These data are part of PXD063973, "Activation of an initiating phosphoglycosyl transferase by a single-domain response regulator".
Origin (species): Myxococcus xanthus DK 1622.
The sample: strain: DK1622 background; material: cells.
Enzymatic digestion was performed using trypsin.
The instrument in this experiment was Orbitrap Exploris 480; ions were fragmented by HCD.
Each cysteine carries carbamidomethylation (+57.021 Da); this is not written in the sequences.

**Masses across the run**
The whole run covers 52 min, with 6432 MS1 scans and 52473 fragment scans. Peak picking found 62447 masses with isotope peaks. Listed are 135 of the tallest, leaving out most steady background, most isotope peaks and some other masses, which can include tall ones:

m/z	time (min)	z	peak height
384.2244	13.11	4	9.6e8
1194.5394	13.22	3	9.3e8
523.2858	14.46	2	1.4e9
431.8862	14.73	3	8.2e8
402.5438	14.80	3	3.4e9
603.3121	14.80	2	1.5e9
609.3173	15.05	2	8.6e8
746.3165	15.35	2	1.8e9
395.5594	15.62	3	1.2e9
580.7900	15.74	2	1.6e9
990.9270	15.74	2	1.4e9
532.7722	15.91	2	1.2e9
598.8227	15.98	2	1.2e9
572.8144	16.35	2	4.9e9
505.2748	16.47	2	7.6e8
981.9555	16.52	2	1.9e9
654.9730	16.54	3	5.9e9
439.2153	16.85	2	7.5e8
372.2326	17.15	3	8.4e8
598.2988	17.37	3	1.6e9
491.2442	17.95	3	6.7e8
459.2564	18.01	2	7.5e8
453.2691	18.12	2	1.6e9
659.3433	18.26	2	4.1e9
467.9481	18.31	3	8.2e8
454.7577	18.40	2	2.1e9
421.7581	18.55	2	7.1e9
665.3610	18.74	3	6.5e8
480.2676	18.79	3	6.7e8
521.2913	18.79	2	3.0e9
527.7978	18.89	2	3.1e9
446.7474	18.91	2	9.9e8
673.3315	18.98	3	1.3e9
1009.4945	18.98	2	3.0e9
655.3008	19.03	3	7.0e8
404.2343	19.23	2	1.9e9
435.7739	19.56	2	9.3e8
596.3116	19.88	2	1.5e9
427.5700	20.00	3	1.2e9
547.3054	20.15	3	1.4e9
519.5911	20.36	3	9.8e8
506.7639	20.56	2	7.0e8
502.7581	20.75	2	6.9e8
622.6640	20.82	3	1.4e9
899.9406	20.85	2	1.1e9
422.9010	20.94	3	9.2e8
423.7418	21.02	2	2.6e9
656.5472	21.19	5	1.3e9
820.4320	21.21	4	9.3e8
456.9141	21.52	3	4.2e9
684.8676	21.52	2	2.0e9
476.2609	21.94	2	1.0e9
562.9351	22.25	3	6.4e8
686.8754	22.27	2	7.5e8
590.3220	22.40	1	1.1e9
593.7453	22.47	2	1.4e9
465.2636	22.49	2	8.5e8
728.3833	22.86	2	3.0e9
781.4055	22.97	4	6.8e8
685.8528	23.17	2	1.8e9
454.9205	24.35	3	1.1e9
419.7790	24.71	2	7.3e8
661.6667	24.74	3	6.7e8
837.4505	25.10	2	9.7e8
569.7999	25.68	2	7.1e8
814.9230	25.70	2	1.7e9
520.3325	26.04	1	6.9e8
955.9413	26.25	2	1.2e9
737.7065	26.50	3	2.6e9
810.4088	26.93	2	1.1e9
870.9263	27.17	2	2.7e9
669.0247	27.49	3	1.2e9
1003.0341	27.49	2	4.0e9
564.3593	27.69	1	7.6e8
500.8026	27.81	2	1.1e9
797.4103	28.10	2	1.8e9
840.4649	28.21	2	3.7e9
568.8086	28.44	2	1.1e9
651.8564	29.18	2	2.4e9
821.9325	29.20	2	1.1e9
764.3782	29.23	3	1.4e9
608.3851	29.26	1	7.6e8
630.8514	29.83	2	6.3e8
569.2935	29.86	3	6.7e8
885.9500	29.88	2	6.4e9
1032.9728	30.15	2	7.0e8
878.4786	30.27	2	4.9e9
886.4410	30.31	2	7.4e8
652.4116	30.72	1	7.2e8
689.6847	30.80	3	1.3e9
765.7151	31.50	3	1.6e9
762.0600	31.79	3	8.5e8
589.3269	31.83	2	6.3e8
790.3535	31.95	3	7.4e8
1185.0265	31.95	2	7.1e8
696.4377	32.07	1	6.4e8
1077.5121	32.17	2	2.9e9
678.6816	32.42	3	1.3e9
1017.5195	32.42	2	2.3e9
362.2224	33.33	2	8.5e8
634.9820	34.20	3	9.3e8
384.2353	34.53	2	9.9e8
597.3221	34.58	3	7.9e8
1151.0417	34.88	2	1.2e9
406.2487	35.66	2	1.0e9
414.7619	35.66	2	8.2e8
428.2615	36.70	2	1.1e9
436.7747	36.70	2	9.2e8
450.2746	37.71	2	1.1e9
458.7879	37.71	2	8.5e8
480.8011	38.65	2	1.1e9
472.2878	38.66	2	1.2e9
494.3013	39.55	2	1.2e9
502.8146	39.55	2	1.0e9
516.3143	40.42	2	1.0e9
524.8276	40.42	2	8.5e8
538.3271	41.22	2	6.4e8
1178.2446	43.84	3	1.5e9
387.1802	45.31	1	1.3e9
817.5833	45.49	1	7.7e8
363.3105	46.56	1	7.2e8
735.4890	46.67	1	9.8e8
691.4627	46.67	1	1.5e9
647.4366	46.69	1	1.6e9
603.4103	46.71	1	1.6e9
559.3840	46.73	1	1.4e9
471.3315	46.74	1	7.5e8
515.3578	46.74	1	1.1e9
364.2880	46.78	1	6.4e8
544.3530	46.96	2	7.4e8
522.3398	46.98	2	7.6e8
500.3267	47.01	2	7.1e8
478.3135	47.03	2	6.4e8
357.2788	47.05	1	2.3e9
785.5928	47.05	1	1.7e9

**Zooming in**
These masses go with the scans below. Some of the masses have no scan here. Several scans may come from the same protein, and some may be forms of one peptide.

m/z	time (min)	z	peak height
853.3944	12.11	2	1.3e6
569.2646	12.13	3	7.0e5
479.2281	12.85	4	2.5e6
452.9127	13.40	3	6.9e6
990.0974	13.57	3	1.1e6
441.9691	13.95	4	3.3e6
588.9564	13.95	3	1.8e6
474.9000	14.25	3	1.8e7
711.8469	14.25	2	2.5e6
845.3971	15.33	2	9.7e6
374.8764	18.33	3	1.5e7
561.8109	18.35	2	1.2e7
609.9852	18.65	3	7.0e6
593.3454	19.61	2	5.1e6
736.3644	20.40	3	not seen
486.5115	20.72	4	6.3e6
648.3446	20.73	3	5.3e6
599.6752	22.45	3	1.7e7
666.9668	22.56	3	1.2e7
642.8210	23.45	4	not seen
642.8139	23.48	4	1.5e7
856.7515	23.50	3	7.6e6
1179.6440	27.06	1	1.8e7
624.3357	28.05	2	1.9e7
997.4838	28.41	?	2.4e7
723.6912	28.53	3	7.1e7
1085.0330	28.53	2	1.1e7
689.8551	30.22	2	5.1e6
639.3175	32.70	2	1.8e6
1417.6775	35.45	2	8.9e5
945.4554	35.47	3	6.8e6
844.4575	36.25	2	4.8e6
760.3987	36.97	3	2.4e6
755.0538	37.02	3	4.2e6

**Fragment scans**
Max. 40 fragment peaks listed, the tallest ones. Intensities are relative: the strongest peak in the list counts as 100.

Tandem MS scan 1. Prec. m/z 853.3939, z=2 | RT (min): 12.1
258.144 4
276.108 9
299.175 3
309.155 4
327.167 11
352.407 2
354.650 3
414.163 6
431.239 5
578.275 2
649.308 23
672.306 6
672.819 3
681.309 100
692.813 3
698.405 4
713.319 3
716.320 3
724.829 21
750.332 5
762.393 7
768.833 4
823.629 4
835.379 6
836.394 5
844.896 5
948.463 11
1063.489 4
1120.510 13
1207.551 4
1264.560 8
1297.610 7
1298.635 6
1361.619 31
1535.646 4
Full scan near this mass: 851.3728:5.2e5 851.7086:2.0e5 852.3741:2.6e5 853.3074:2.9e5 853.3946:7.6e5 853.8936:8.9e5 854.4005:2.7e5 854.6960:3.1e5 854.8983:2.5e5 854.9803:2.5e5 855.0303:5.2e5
Interpretation: VASSPGSGDGELAM[Oxidation]QQR
P(correct): 99%
Annotation: 431.239 [y3 +QQR], 578.275 [y4 +M[Oxidation]], 649.308 [y5 +A], 762.393 [y6 +L], 948.463 [y8 +GE], 1063.489 [y9 +D], 1120.510 [y10 +G], 1207.551 [y11 +S], 1264.560 [y12 +G], 1361.619 [y13 +P], 681.309 [y13++], 724.829 [y14++ +S], 258.144 [b3 +VAS], 1297.610 [y13-CH4SO], 672.306 [y13-H2O++], 716.320 [y14-NH3++], 327.167 [b4-H2O], 844.896 [prec-NH3++], 414.163 [int. PGSGD]

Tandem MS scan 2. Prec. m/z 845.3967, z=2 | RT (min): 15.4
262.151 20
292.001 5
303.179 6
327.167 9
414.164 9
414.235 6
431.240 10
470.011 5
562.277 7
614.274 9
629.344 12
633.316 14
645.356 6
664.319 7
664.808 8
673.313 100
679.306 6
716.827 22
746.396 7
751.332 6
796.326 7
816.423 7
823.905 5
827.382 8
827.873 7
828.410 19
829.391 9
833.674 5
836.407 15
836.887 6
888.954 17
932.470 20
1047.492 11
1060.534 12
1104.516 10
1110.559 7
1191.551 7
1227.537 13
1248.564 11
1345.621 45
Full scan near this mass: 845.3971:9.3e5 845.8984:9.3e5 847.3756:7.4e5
Relative to scan 1, this peptide measures about 15.99 Da lighter. Shared peaks include that scan's y3. Moved by the same mass: that scan's y4 to 562.277, y5 to 633.316, y6 to 746.396, y8 to 932.470, y9 to 1047.492.
Interpretation: VASSPGSGDGELAMQQR
P(correct): 99%
Annotation: 303.179 [y2 +QR], 431.240 [y3 +Q], 562.277 [y4 +M], 633.316 [y5 +A], 746.396 [y6 +L], 932.470 [y8 +GE], 1047.492 [y9 +D], 1104.516 [y10 +G], 1191.551 [y11 +S], 1248.564 [y12 +G], 1345.621 [y13 +P], 673.313 [y13++], 716.827 [y14++ +S], 664.319 [y13-H2O++], 664.808 [y13-NH3++], 751.332 [y15-H2O++], 327.167 [b4-H2O], 836.407 [prec-H2O++], 836.887 [prec-NH3++], 414.164 [int. PGSGD]

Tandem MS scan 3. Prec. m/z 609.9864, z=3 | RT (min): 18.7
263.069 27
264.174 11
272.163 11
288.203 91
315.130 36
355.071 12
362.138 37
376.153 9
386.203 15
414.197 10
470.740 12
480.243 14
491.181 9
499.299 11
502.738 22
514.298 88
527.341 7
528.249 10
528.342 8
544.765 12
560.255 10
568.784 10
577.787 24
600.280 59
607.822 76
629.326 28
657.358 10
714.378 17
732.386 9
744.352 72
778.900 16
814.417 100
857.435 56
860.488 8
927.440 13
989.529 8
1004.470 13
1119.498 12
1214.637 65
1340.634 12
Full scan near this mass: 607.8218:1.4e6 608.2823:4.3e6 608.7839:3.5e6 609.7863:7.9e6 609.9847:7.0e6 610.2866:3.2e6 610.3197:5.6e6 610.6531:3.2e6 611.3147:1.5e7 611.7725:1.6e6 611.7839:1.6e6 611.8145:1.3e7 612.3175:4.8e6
Interpretation: TVAENVPQEKLESDIR
P(correct): 99%
Annotation: 288.203 [y2 +IR], 732.386 [y6], 860.488 [y7 +K], 989.529 [y8 +E], 1214.637 [y10 +PQ], 607.822 [y10++], 657.358 [y11++ +V], 714.378 [y12++ +N], 778.900 [y13++ +E], 814.417 [y14++ +A], 272.163 [b3 +TVA], 386.203 [y3-NH3], 315.130 [int. AEN], 414.197 [int. VAEN]
Probable second peptide in the scan: VDM[Oxidation]LDDPELR, 2+, precursor 609.79. Ions: 362.138 [b3], 514.298 [y4], 629.326 [y5], 744.352 [y6], 857.435 [y7], 1004.470 [y8], 1119.498 [y9]

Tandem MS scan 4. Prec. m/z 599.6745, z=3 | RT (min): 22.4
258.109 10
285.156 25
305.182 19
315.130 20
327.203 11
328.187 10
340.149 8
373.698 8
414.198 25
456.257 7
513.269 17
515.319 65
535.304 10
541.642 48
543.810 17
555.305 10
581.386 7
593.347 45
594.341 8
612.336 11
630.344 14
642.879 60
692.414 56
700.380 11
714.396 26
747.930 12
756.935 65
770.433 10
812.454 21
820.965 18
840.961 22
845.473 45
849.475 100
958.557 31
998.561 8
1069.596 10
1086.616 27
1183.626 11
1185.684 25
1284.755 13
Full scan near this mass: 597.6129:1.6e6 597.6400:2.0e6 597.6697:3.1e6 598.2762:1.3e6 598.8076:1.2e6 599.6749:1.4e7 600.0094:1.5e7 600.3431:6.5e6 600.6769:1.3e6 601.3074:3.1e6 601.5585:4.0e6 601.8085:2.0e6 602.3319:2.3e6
Interpretation: VGQEVVVQISKDPIGTK
P(correct): 99%
Annotation: 305.182 [y3 +GTK], 515.319 [y5 +PI], 630.344 [y6 +D], 845.473 [y8 +SK], 958.557 [y9 +I], 1086.616 [y10 +Q], 543.810 [y10++], 1185.684 [y11 +V], 593.347 [y11++], 1284.755 [y12 +V], 642.879 [y12++], 692.414 [y13++ +V], 756.935 [y14++ +E], 820.965 [y15++ +Q], 849.475 [y16++ +G], 285.156 [b3 +VGQ], 414.198 [b4 +E], 513.269 [b5 +V], 612.336 [b6 +V], 1069.596 [y10-NH3], 747.930 [y14-H2O++], 812.454 [y15-NH3++], 840.961 [y16-NH3++], 258.109 [int. QE], 315.130 [int. GQE], 327.203 [int. VVQ], 328.187 [int. EVV]

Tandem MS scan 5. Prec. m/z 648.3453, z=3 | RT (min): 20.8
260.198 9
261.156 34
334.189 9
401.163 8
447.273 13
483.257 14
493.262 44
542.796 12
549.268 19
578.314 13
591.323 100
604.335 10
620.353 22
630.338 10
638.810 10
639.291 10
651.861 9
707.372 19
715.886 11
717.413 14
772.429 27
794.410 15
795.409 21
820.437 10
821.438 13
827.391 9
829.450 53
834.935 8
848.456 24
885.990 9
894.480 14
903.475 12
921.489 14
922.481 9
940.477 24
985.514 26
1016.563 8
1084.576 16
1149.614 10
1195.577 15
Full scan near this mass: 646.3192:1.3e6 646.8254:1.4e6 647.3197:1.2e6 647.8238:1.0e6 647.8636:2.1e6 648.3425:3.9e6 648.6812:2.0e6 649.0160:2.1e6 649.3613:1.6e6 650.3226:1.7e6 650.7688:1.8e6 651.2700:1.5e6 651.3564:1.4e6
Interpretation: GDINIQAHKDVEYSIIK
P(correct): 90%
Annotation: 260.198 [y2 +IK], 651.861 [y11++], 715.886 [y12++ +Q], 772.429 [y13++ +I], 829.450 [y14++ +N], 885.990 [y15++ +I], 707.372 [y12-NH3++], 820.437 [y14-H2O++]
Probable second peptide in the scan: IPVHMIETINK, 2+, precursor 647.86. Ions: 261.156 [y2], 447.273 [b4], 578.314 [b5], 604.335 [y5], 717.413 [y6], 848.456 [y7], 921.489 [b8], 985.514 [y8]

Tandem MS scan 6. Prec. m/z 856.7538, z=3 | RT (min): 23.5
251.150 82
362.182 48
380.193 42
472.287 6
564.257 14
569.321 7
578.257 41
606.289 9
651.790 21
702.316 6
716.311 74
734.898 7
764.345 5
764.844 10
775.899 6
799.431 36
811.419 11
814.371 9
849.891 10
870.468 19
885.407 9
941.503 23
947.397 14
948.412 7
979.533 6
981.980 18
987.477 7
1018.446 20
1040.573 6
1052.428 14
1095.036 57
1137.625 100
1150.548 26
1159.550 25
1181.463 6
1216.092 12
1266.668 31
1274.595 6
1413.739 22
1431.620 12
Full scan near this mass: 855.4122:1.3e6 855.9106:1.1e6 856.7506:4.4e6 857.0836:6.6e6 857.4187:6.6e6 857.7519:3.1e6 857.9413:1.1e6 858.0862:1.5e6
Interpretation: HLEPEPEDAHFEPVAAPTESLPR
P(correct): 99%
Annotation: 472.287 [y4], 799.431 [y7 +PTE], 870.468 [y8 +A], 941.503 [y9 +A], 1040.573 [y10 +V], 1137.625 [y11 +P], 569.321 [y11++], 1266.668 [y12 +E], 1413.739 [y13 +F], 775.899 [y14++ +H], 811.419 [y15++ +A], 981.980 [y18++ +PED], 1095.036 [y20++ +PE], 1159.550 [y21++ +E], 1216.092 [y22++ +L], 251.150 [b2 +HL], 380.193 [b3 +E], 606.289 [b5 +PE], 1018.446 [b9], 578.257 [b10++ +H], 651.790 [b11++ +F], 1431.620 [b12 +E], 716.311 [b12++], 764.844 [b13++ +P], 814.371 [b14++ +V], 849.891 [b15++ +A], 885.407 [b16++ +A], 1150.548 [y21-H2O++], 362.182 [b3-H2O]

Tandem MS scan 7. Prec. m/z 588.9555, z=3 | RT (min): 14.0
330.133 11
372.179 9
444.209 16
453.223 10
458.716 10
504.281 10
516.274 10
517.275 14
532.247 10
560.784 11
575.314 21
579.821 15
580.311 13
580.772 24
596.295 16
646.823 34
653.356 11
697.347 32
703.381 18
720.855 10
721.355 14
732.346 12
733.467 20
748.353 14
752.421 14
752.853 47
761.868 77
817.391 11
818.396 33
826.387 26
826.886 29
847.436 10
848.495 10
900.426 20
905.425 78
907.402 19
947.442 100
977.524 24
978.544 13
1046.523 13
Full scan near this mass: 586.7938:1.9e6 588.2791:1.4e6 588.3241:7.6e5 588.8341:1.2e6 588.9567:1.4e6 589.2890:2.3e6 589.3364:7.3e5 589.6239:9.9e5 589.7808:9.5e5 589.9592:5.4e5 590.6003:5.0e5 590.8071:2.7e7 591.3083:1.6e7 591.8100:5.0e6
Interpretation: LEETTASKPYEGFHR
P(correct): 99%
Annotation: 516.274 [y4], 905.425 [y7 +PYE], 453.223 [y7++], 517.275 [y8++ +K], 596.295 [y10++ +AS], 646.823 [y11++ +T], 697.347 [y12++ +T], 761.868 [y13++ +E], 826.387 [y14++ +E], 372.179 [b3 +LEE], 732.346 [b7], 560.784 [b10++ +KPY], 444.209 [y7-H2O++], 752.853 [y13-H2O++], 817.391 [y14-H2O++], 826.886 [y14++ isotope]

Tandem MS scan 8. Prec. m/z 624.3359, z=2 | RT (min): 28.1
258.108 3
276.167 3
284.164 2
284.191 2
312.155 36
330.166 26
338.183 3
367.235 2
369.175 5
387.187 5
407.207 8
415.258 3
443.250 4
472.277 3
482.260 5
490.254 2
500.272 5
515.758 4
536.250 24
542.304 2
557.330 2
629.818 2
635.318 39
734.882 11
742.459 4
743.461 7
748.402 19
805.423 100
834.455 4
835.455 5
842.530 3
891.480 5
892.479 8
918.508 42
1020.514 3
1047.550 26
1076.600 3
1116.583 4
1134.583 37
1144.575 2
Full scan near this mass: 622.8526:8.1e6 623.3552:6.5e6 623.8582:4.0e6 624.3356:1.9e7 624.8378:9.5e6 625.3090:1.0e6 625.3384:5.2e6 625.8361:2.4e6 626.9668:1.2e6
Interpretation: ISELGLVEMTR
P(correct): 99%
Annotation: 276.167 [y2 +TR], 407.207 [y3 +M], 536.250 [y4 +E], 635.318 [y5 +V], 748.402 [y6 +L], 805.423 [y7 +G], 918.508 [y8 +L], 1047.550 [y9 +E], 1134.583 [y10 +S], 330.166 [b3 +ISE], 443.250 [b4 +L], 500.272 [b5 +G], 312.155 [b3-H2O], 482.260 [b5-H2O], 415.258 [a4], 472.277 [a5], 387.187 [int. SELG]

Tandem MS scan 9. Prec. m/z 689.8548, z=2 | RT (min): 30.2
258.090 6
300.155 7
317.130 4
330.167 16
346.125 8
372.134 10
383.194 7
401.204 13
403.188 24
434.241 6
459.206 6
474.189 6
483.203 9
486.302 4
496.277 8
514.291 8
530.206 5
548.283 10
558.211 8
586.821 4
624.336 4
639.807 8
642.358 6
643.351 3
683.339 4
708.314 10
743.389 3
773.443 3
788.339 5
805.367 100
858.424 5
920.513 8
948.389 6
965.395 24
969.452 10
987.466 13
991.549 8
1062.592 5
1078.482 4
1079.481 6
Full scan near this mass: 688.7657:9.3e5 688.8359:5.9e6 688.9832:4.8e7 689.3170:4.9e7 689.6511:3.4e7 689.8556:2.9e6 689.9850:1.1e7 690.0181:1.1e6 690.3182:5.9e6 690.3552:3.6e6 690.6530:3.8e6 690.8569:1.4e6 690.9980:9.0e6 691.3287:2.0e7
Interpretation: GMQAAFVDIGLEK
P(correct): 80%
Annotation: 773.443 [y7], 920.513 [y8 +F], 991.549 [y9 +A], 496.277 [y9++], 1062.592 [y10 +A], 317.130 [b3 +GMQ], 459.206 [b5 +AA], 586.821 [y11-H2O++]

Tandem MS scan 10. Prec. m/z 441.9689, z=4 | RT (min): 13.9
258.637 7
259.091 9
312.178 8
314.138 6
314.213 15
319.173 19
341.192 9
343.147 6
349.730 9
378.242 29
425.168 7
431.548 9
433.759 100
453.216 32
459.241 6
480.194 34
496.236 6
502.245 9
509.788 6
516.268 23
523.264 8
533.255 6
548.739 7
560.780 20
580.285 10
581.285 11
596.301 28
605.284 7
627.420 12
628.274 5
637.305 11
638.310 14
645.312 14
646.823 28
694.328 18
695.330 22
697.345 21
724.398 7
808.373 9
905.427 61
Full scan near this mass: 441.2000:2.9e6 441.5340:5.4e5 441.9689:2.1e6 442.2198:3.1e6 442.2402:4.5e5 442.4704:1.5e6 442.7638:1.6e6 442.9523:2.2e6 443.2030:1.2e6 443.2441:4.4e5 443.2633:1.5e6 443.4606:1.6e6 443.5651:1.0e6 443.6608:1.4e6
The same neutral mass as scan 7, in a different charge state and at about the same time. Recurring here: that scan's b10++, y4, y7, y7++, y10++, y11++ and y12++.
Interpretation: LEETTASKPYEGFHR
P(correct): 99%
Annotation: 312.178 [y2 +HR], 459.241 [y3 +F], 516.268 [y4 +G], 258.637 [y4++], 808.373 [y6 +YE], 905.427 [y7 +P], 453.216 [y7++], 596.301 [y10++ +ASK], 646.823 [y11++ +T], 431.548 [y11+++], 697.345 [y12++ +T], 645.312 [b6], 560.780 [b10++], 638.310 [y11-NH3++], 259.091 [int. EE]

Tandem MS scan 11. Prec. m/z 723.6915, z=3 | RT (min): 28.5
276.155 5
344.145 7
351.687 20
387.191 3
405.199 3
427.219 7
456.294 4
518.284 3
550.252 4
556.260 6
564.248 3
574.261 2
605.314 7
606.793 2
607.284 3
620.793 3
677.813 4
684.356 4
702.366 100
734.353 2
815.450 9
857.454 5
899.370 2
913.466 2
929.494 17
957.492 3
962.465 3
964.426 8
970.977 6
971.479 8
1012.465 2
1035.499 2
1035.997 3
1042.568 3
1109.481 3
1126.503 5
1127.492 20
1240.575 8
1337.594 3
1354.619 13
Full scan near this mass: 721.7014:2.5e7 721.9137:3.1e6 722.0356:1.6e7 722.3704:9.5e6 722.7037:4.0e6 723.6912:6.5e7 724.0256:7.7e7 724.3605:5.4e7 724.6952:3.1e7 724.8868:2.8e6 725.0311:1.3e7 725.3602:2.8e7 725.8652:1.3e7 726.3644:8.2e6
Interpretation: VEDFTKDEYLNIPSLEEK
P(correct): 99%
Annotation: 276.155 [y2 +EK], 405.199 [y3 +E], 518.284 [y4 +L], 605.314 [y5 +S], 702.366 [y6 +P], 351.687 [y6++], 815.450 [y7 +I], 929.494 [y8 +N], 913.466 [y15++], 970.977 [y16++ +D], 1035.499 [y17++ +E], 344.145 [b3 +VED], 964.426 [b8], 1127.492 [b9 +Y], 564.248 [b9++], 1240.575 [b10 +L], 620.793 [b10++], 1354.619 [b11 +N], 677.813 [b11++], 734.353 [b12++ +I], 387.191 [y3-H2O], 684.356 [y6-H2O], 962.465 [y16-NH3++], 1109.481 [b9-H2O], 1337.594 [b11-NH3], 427.219 [int. PSLE], 556.260 [int. PSLEE], 971.479 [y16++ isotope], 1035.997 [y17++ isotope]

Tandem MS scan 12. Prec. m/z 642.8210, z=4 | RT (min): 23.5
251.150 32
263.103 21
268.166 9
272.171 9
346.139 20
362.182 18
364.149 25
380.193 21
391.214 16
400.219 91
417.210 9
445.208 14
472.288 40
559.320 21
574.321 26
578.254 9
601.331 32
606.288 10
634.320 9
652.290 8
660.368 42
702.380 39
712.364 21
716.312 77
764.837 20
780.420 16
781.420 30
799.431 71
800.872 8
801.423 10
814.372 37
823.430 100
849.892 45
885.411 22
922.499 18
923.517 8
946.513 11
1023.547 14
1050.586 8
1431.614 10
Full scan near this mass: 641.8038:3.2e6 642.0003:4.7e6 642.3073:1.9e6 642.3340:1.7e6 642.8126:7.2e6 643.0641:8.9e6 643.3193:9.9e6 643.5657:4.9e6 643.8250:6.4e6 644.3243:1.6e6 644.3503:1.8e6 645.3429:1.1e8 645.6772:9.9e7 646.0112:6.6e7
Same neutral mass as scan 6, in a different charge state and at about the same time. Recurring here: scan 6's b12, b12++, b13++, b14++, b15++, b16++, y4 and y7.
Interpretation: HLEPEPEDAHFEPVAAPTESLPR
P(correct): 90%
Annotation: 272.171 [y2 +PR], 472.288 [y4 +SL], 601.331 [y5 +E], 702.380 [y6 +T], 799.431 [y7 +P], 400.219 [y7++], 251.150 [b2 +HL], 380.193 [b3 +E], 606.288 [b5 +PE], 578.254 [b10++], 1431.614 [b12 +FE], 716.312 [b12++], 764.837 [b13++ +P], 814.372 [b14++ +V], 849.892 [b15++ +A], 885.411 [b16++ +A], 781.420 [y7-H2O], 391.214 [y7-H2O++], 1023.547 [y10-NH3], 362.182 [b3-H2O], 268.166 [int. PVA]

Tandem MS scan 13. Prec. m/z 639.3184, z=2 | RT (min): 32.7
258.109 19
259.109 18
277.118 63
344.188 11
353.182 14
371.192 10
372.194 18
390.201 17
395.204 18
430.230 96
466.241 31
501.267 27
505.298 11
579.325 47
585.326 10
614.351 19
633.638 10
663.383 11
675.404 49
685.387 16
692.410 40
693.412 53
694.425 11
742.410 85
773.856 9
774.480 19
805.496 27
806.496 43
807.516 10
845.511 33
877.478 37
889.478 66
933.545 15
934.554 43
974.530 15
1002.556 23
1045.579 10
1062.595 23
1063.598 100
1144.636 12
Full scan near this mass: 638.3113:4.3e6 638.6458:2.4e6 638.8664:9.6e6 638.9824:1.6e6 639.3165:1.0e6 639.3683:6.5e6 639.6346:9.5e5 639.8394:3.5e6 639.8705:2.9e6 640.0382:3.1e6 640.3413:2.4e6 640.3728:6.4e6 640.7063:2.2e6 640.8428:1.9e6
Interpretation: not identified
Seems to contain ions of: TIEQLILAGYR, 2+, precursor 638.87. Ions: 395.204 [y3], 466.241 [y4], 579.325 [y5], 585.326 [b5], 692.410 [y6], 805.496 [y7], 1062.595 [y9]

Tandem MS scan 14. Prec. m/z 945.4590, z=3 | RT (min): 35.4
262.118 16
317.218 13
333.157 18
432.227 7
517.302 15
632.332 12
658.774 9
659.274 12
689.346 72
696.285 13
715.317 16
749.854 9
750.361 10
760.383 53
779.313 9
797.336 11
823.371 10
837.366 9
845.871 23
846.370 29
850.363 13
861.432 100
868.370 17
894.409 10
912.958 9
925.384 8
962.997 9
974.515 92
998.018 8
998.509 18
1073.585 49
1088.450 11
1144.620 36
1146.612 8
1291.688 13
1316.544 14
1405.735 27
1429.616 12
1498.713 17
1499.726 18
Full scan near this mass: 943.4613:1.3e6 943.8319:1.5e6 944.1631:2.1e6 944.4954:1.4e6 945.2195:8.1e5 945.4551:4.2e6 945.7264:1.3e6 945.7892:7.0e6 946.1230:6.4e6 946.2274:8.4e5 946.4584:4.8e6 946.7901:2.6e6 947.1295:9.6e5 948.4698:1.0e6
Interpretation: VMFSCATAGYNNINFAVITAGDAEAVK
P(correct): 99%
Annotation: 317.218 [y3 +AVK], 517.302 [y5 +AE], 632.332 [y6 +D], 689.346 [y7 +G], 760.383 [y8 +A], 861.432 [y9 +T], 974.515 [y10 +I], 1073.585 [y11 +V], 1144.620 [y12 +A], 1291.688 [y13 +F], 1405.735 [y14 +N], 696.285 [b6], 797.336 [b7 +T], 868.370 [b8 +A], 925.384 [b9 +G], 1088.450 [b10 +Y], 1316.544 [b12 +NN], 1429.616 [b13 +I], 850.363 [b8-H2O], 262.118 [int. NF], 333.157 [int. NFA], 432.227 [int. NFAV]

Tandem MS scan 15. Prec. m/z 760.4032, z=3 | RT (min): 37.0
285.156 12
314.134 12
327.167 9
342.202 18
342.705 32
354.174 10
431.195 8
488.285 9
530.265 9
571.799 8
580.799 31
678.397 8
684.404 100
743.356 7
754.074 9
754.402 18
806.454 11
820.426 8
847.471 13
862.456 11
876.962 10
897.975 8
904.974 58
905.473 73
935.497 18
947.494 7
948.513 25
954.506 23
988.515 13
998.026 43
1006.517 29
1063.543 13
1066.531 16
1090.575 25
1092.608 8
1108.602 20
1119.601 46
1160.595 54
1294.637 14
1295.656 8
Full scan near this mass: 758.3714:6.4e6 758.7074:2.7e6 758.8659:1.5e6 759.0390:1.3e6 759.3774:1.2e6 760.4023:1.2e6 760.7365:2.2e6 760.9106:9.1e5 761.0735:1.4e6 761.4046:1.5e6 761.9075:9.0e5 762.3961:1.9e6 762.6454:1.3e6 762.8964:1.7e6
Interpretation: unknown

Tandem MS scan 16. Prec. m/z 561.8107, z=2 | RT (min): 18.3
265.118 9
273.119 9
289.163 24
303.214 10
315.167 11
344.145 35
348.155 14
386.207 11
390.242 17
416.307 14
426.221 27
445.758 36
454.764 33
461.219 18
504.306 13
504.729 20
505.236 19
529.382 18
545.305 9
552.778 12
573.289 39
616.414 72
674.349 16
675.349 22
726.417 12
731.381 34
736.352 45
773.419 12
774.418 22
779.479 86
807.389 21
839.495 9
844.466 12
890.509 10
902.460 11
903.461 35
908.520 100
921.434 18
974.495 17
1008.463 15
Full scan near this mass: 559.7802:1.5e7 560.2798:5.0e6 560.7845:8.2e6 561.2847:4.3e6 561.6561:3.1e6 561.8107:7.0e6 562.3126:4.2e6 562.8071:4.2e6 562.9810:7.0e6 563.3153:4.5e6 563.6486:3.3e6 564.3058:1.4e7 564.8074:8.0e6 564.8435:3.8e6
Interpretation: DVEYSIIKR
P(correct): 99%
Annotation: 303.214 [y2 +KR], 529.382 [y4 +II], 616.414 [y5 +S], 779.479 [y6 +Y], 390.242 [y6++], 908.520 [y7 +E], 454.764 [y7++], 344.145 [b3 +DVE], 890.509 [y7-H2O], 445.758 [y7-H2O++]

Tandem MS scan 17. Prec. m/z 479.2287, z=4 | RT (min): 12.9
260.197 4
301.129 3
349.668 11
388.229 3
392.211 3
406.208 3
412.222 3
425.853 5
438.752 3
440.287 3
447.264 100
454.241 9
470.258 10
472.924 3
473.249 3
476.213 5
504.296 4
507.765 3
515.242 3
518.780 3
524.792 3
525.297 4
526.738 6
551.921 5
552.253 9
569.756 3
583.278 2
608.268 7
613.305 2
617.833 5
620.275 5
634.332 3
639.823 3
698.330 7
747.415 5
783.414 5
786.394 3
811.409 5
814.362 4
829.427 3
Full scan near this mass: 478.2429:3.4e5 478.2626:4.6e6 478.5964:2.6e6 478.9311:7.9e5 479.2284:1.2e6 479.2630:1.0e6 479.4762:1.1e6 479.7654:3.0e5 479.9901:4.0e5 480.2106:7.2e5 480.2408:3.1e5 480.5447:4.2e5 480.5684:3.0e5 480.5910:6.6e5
Interpretation: LEQGGTLYTHCEHGVGR
P(correct): 90%
Annotation: 388.229 [y4], 814.362 [y7 +CEH], 476.213 [y8++ +H], 526.738 [y9++ +T], 608.268 [y10++ +Y], 515.242 [y14+++]

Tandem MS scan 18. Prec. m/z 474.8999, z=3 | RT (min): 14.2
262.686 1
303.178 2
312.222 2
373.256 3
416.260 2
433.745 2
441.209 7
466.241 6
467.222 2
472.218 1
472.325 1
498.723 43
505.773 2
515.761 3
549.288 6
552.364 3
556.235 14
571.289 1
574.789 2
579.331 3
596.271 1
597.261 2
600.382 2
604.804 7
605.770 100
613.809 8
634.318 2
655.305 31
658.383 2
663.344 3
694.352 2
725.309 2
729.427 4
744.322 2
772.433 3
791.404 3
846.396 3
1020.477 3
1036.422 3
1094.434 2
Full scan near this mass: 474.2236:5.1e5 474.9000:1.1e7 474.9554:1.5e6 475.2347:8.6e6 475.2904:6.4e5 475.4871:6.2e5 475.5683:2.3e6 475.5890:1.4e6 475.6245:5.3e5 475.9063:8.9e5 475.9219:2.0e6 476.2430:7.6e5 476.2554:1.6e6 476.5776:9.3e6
Interpretation: LVVDDREEYER
P(correct): 99%
Annotation: 467.222 [y3 +YER], 596.271 [y4 +E], 725.309 [y5 +E], 441.209 [y6++ +R], 498.723 [y7++ +D], 556.235 [y8++ +D], 605.770 [y9++ +V], 655.305 [y10++ +V], 1094.434 [y8-NH3], 597.261 [y9-NH3++]
Probable second peptide in the scan: KRPAVVGDQVVVR, 3+, precursor 474.96. Ions: 373.256 [y3], 472.325 [y4], 552.364 [b5], 600.382 [y5], 772.433 [y7]

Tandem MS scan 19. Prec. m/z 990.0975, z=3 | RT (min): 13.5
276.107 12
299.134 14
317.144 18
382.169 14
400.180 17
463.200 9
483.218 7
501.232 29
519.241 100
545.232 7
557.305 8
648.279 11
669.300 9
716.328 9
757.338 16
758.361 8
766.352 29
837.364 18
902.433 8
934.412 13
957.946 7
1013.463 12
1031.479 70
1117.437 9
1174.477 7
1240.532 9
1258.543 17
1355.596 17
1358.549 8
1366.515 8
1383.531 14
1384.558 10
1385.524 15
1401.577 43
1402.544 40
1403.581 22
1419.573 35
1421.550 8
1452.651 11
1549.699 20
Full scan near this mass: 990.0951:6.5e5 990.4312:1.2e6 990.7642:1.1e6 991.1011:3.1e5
Interpretation: GGSQNTSGGGENAGGSTPPPPPASGGGSEPSGGTT
P(correct): 90%
Annotation: 519.241 [y6], 648.279 [y7 +E], 1258.543 [y15], 1355.596 [y16 +P], 1452.651 [y17 +P], 1549.699 [y18 +P], 545.232 [b6], 1117.437 [b13], 1174.477 [b14 +G], 1419.573 [b17 +GST], 317.144 [y4-H2O], 501.232 [y6-H2O], 1240.532 [y15-H2O], 1401.577 [b17-H2O], 1402.544 [b17-NH3], 299.134 [int. PSGG], 400.180 [int. PSGGT], 557.305 [int. PPPPPA]

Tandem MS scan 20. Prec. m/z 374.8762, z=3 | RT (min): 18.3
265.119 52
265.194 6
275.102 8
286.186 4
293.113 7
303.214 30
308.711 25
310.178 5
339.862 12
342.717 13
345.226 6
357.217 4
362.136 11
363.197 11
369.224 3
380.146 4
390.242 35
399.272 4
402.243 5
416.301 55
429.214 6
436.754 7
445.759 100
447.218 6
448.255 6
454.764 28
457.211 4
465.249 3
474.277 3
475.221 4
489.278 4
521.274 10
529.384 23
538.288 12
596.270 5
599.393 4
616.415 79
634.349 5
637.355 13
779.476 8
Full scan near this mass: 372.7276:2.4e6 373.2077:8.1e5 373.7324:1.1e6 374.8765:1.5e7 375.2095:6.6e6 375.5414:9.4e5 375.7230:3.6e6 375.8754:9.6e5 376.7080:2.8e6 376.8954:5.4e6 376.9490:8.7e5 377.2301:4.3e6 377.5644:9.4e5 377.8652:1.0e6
Same neutral mass as scan 16, in a different charge state and at about the same time. Recurring here: that scan's y2, y4, y5, y6, y6++ and y7++.
Interpretation: DVEYSIIKR
P(correct): 99%
Annotation: 303.214 [y2 +KR], 416.301 [y3 +I], 529.384 [y4 +I], 265.194 [y4++], 616.415 [y5 +S], 308.711 [y5++], 779.476 [y6 +Y], 390.242 [y6++], 454.764 [y7++ +E], 286.186 [y2-NH3], 399.272 [y3-NH3], 599.393 [y5-NH3], 445.759 [y7-H2O++], 265.119 [int. EY-CO], 275.102 [int. EY-H2O], 293.113 [int. EY], 362.136 [int. EYS-H2O], 380.146 [int. EYS]

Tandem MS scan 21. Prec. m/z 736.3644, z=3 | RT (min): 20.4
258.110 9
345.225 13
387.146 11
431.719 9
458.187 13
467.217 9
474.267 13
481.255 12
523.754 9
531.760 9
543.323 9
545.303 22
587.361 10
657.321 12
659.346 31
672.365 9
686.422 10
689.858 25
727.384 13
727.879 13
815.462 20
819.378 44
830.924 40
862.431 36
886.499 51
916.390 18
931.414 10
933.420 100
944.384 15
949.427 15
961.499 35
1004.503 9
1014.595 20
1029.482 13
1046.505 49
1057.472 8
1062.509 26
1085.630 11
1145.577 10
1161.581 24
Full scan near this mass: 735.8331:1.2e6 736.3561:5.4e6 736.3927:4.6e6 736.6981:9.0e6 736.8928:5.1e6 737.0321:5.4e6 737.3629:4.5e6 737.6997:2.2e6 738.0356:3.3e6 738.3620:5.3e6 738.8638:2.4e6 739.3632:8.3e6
Interpretation: EAPGYKDSTLVINCNAEVAR
P(correct): 90%
Annotation: 345.225 [y3 +VAR], 474.267 [y4 +E], 545.303 [y5 +A], 659.346 [y6 +N], 819.378 [y7 +C], 933.420 [y8 +N], 467.217 [y8++], 1046.505 [y9 +I], 523.754 [y9++], 1145.577 [y10 +V], 949.427 [b9], 1062.509 [b10 +L], 531.760 [b10++], 1161.581 [b11 +V], 916.390 [y8-NH3], 1029.482 [y9-NH3], 931.414 [b9-H2O]

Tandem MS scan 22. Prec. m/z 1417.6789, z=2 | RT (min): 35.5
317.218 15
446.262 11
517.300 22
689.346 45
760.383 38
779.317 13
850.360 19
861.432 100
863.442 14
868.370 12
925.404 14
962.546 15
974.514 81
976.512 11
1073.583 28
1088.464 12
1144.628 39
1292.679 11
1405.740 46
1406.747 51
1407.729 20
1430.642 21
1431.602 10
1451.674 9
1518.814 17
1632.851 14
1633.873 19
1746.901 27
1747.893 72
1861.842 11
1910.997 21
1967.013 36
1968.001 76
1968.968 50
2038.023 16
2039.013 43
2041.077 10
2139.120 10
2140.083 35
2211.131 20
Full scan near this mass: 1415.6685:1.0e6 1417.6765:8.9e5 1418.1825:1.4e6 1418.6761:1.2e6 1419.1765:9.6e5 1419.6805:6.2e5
Same neutral mass as scan 14, in a different charge state and at about the same time. Recurring here: scan 14's y5, y7, y8, y9, y10, y11, y12 and y14.
Interpretation: VMFSCATAGYNNINFAVITAGDAEAVK
P(correct): 99%
Annotation: 317.218 [y3 +AVK], 446.262 [y4 +E], 517.300 [y5 +A], 689.346 [y7 +GD], 760.383 [y8 +A], 861.432 [y9 +T], 974.514 [y10 +I], 1073.583 [y11 +V], 1144.628 [y12 +A], 1405.740 [y14 +NF], 1518.814 [y15 +I], 1632.851 [y16 +N], 1746.901 [y17 +N], 2038.023 [y20 +AGY], 868.370 [b8], 1088.464 [b10 +GY], 779.317 [b7-H2O], 850.360 [b8-H2O], 1406.747 [y14 isotope]

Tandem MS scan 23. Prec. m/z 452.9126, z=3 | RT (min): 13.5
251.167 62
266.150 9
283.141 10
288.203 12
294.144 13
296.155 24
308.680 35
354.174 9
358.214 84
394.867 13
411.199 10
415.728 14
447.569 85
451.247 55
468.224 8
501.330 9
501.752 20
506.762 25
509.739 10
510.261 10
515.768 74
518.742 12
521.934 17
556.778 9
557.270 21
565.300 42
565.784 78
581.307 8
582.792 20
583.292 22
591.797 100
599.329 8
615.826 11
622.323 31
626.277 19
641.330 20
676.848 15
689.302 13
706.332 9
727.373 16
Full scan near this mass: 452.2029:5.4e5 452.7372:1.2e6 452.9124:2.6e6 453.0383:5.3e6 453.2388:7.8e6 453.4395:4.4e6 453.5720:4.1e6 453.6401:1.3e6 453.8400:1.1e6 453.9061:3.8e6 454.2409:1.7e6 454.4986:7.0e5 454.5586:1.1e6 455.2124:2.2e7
Interpretation: LLQGEERNELR
P(correct): 85%
Annotation: 288.203 [y2 +LR], 266.150 [y4++ +NE], 501.752 [y8++], 565.784 [y9++ +Q], 622.323 [y10++ +L], 556.778 [y9-H2O++], 557.270 [y9-NH3++], 583.292 [b10-NH3++]

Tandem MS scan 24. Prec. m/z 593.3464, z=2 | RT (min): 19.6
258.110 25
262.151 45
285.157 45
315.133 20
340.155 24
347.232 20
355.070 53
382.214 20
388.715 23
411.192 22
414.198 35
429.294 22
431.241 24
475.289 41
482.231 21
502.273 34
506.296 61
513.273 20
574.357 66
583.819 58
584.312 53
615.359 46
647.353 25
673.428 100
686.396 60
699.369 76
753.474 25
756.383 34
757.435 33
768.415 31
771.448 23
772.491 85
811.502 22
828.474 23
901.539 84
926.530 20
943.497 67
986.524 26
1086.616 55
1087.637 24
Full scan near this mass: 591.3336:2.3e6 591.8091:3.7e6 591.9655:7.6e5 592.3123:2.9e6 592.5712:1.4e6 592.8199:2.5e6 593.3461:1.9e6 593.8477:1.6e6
Compared with scan 4, the neutral mass is about 611.32 Da lighter. Recurring here: that scan's b3, b4 and b5. Moved by the same mass: that scan's y9 to 347.232 (y3 here), y10 to 475.289 (y4 here), y11 to 574.357 (y5 here), y12 to 673.428 (y6 here).
Interpretation: VGQEVVVQISK
P(correct): 99%
Annotation: 347.232 [y3 +ISK], 475.289 [y4 +Q], 574.357 [y5 +V], 673.428 [y6 +V], 772.491 [y7 +V], 901.539 [y8 +E], 1086.616 [y10 +GQ], 285.157 [b3 +VGQ], 414.198 [b4 +E], 513.273 [b5 +V], 506.296 [y9-H2O++], 315.133 [int. GQE]

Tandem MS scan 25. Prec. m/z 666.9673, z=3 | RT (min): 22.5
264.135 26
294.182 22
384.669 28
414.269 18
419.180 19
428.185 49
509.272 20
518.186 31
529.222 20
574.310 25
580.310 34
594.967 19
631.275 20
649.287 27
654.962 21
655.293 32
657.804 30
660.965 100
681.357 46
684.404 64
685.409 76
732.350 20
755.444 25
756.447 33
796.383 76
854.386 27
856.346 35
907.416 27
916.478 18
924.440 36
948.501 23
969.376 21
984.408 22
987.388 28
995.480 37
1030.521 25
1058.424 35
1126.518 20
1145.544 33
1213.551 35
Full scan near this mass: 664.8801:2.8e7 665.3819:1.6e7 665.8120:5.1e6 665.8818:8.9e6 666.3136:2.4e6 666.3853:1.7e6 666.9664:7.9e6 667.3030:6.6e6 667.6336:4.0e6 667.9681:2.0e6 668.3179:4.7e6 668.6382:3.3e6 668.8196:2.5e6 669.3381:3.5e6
Interpretation: QYEDLHSMAQDTANTFK
P(correct): 99%
Annotation: 294.182 [y2 +FK], 509.272 [y4 +NT], 580.310 [y5 +A], 681.357 [y6 +T], 796.383 [y7 +D], 924.440 [y8 +Q], 995.480 [y9 +A], 1126.518 [y10 +M], 1213.551 [y11 +S], 732.350 [y13++ +LH], 854.386 [y15++ +ED], 649.287 [b5], 907.416 [y8-NH3], 518.186 [b4-H2O], 631.275 [b5-H2O], 384.669 [b6-H2O++], 856.346 [b7-NH3], 428.185 [b7-H2O++], 987.388 [b8-NH3], 1058.424 [b9-NH3], 529.222 [b9-H2O++], 264.135 [a2], 660.965 [prec-H2O+++]

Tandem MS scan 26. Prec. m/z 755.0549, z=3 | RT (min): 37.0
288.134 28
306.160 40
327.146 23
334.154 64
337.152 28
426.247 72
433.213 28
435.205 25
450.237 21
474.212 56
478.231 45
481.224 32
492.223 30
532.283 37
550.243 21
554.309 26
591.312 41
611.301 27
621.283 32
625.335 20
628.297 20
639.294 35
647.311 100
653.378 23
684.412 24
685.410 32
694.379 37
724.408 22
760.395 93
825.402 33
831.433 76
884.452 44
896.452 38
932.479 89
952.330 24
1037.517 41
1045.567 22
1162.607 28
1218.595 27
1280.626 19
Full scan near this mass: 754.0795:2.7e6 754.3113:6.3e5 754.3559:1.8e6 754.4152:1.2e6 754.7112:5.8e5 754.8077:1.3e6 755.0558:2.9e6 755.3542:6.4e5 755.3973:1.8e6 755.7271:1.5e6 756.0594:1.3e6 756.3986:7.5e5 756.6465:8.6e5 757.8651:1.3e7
Interpretation: SGGYLIIDQAEALTAIDVNSGR
P(correct): 90%
Annotation: 433.213 [y4], 532.283 [y5 +V], 647.311 [y6 +D], 760.395 [y7 +I], 831.433 [y8 +A], 932.479 [y9 +T], 1045.567 [y10 +L], 478.231 [b5], 591.312 [b6 +I], 1218.595 [b12], 450.237 [a5]

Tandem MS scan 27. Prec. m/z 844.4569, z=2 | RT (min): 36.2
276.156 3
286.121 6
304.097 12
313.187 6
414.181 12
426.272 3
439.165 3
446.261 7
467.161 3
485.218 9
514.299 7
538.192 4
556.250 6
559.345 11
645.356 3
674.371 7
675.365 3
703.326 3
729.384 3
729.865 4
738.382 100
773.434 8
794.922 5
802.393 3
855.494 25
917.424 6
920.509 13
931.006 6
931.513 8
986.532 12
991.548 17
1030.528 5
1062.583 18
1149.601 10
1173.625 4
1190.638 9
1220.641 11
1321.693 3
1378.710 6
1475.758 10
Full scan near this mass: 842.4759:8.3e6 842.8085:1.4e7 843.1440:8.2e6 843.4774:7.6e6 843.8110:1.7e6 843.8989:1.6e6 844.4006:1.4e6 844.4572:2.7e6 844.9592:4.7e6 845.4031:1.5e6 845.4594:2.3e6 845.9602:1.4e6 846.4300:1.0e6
Interpretation: VLPGMQAAFVDIGLEK
P(correct): 99%
Annotation: 276.156 [y2 +EK], 446.261 [y4 +GL], 559.345 [y5 +I], 674.371 [y6 +D], 773.434 [y7 +V], 920.509 [y8 +F], 991.548 [y9 +A], 1062.583 [y10 +A], 1190.638 [y11 +Q], 1321.693 [y12 +M], 1378.710 [y13 +G], 1475.758 [y14 +P], 738.382 [y14++], 794.922 [y15++ +L], 1173.625 [y11-NH3], 729.384 [y14-H2O++], 729.865 [y14-NH3++], 286.121 [int. PGM], 414.181 [int. PGMQ], 485.218 [int. PGMQA]
Probable second peptide in the scan: DMGYAYMPIADALAGK, 2+, precursor 843.89. Ions: 304.097 [b3], 467.161 [b4], 645.356 [y7], 855.494 [y9], 986.532 [y10], 1149.601 [y11], 1220.641 [y12]

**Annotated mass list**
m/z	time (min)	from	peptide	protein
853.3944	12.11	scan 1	VASSPGSGDGELAM[Oxidation]QQR	Ribonuclease, Rne/Rng family (Q1D0P4)
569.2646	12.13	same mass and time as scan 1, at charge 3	VASSPGSGDGELAM[Oxidation]QQR	Ribonuclease, Rne/Rng family (Q1D0P4)
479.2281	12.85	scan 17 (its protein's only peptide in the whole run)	LEQGGTLYTHCEHGVGR	Dual specificity phosphatase (Q1DF55) (rests on one peptide)
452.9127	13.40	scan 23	LLQGEERNELR	Ribonuclease, Rne/Rng family (Q1D0P4)
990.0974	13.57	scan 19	GGSQNTSGGGENAGGSTPPPPPASGGGSEPSGGTT	Ribonuclease, Rne/Rng family (Q1D0P4)
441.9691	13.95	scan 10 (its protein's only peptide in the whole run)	LEETTASKPYEGFHR	Peroxisomal trans-2-enoyl-CoA reductase (Q1DG62) (rests on one peptide)
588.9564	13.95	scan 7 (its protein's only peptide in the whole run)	LEETTASKPYEGFHR	Peroxisomal trans-2-enoyl-CoA reductase (Q1DG62) (rests on one peptide)
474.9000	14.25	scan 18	LVVDDREEYER	Ribonuclease, Rne/Rng family (Q1D0P4)
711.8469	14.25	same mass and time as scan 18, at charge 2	LVVDDREEYER	Ribonuclease, Rne/Rng family (Q1D0P4)
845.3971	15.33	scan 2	VASSPGSGDGELAMQQR	Ribonuclease, Rne/Rng family (Q1D0P4)
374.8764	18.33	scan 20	DVEYSIIKR	aglS
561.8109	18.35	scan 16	DVEYSIIKR	aglS
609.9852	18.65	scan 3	TVAENVPQEKLESDIR	Ribonuclease, Rne/Rng family (Q1D0P4)
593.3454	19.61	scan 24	VGQEVVVQISK	Ribonuclease, Rne/Rng family (Q1D0P4)
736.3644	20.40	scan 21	EAPGYKDSTLVINCNAEVAR	Ribonuclease, Rne/Rng family (Q1D0P4)
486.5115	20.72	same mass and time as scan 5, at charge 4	GDINIQAHKDVEYSIIK	aglS
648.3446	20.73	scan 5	GDINIQAHKDVEYSIIK	aglS
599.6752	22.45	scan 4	VGQEVVVQISKDPIGTK	Ribonuclease, Rne/Rng family (Q1D0P4)
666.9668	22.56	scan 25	QYEDLHSMAQDTANTFK	aglS
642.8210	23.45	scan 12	HLEPEPEDAHFEPVAAPTESLPR	Ribonuclease, Rne/Rng family (Q1D0P4)
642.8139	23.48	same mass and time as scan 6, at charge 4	HLEPEPEDAHFEPVAAPTESLPR	Ribonuclease, Rne/Rng family (Q1D0P4)
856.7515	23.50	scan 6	HLEPEPEDAHFEPVAAPTESLPR	Ribonuclease, Rne/Rng family (Q1D0P4)
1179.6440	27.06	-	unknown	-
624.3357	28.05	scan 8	ISELGLVEMTR	Ribonuclease, Rne/Rng family (Q1D0P4)
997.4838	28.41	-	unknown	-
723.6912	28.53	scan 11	VEDFTKDEYLNIPSLEEK	aglS
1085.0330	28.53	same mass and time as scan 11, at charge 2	VEDFTKDEYLNIPSLEEK	aglS
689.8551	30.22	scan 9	GMQAAFVDIGLEK (uncertain)	Ribonuclease, Rne/Rng family (Q1D0P4), if the peptide is right
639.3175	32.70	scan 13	unknown	-
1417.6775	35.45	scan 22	VMFSCATAGYNNINFAVITAGDAEAVK	aglS
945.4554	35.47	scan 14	VMFSCATAGYNNINFAVITAGDAEAVK	aglS
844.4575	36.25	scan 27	VLPGMQAAFVDIGLEK	Ribonuclease, Rne/Rng family (Q1D0P4)
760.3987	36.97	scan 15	unknown	-
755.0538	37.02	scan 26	SGGYLIIDQAEALTAIDVNSGR	Ribonuclease, Rne/Rng family (Q1D0P4)

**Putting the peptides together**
- Scans 1, 2, 3, 4, 6, 8, 12, 18, 19, 21, 23, 24, 26 and 27: 12 peptides of Ribonuclease, Rne/Rng family (MXAN_5640, Q1D0P4). These scans cover residues 49-64, 117-139, 365-381, 438-453, 497-507, 554-575, 646-656, 697-727, 764-780 and 902-936 of its 936 residues. Scan 9 may belong here too.
- Scans 5, 11, 14, 16, 20, 22 and 25: 5 peptides of Adventurous gliding motility protein AglS (aglS, Q1CX96). These scans cover residues 101-118 and 125-186 of its 194 residues.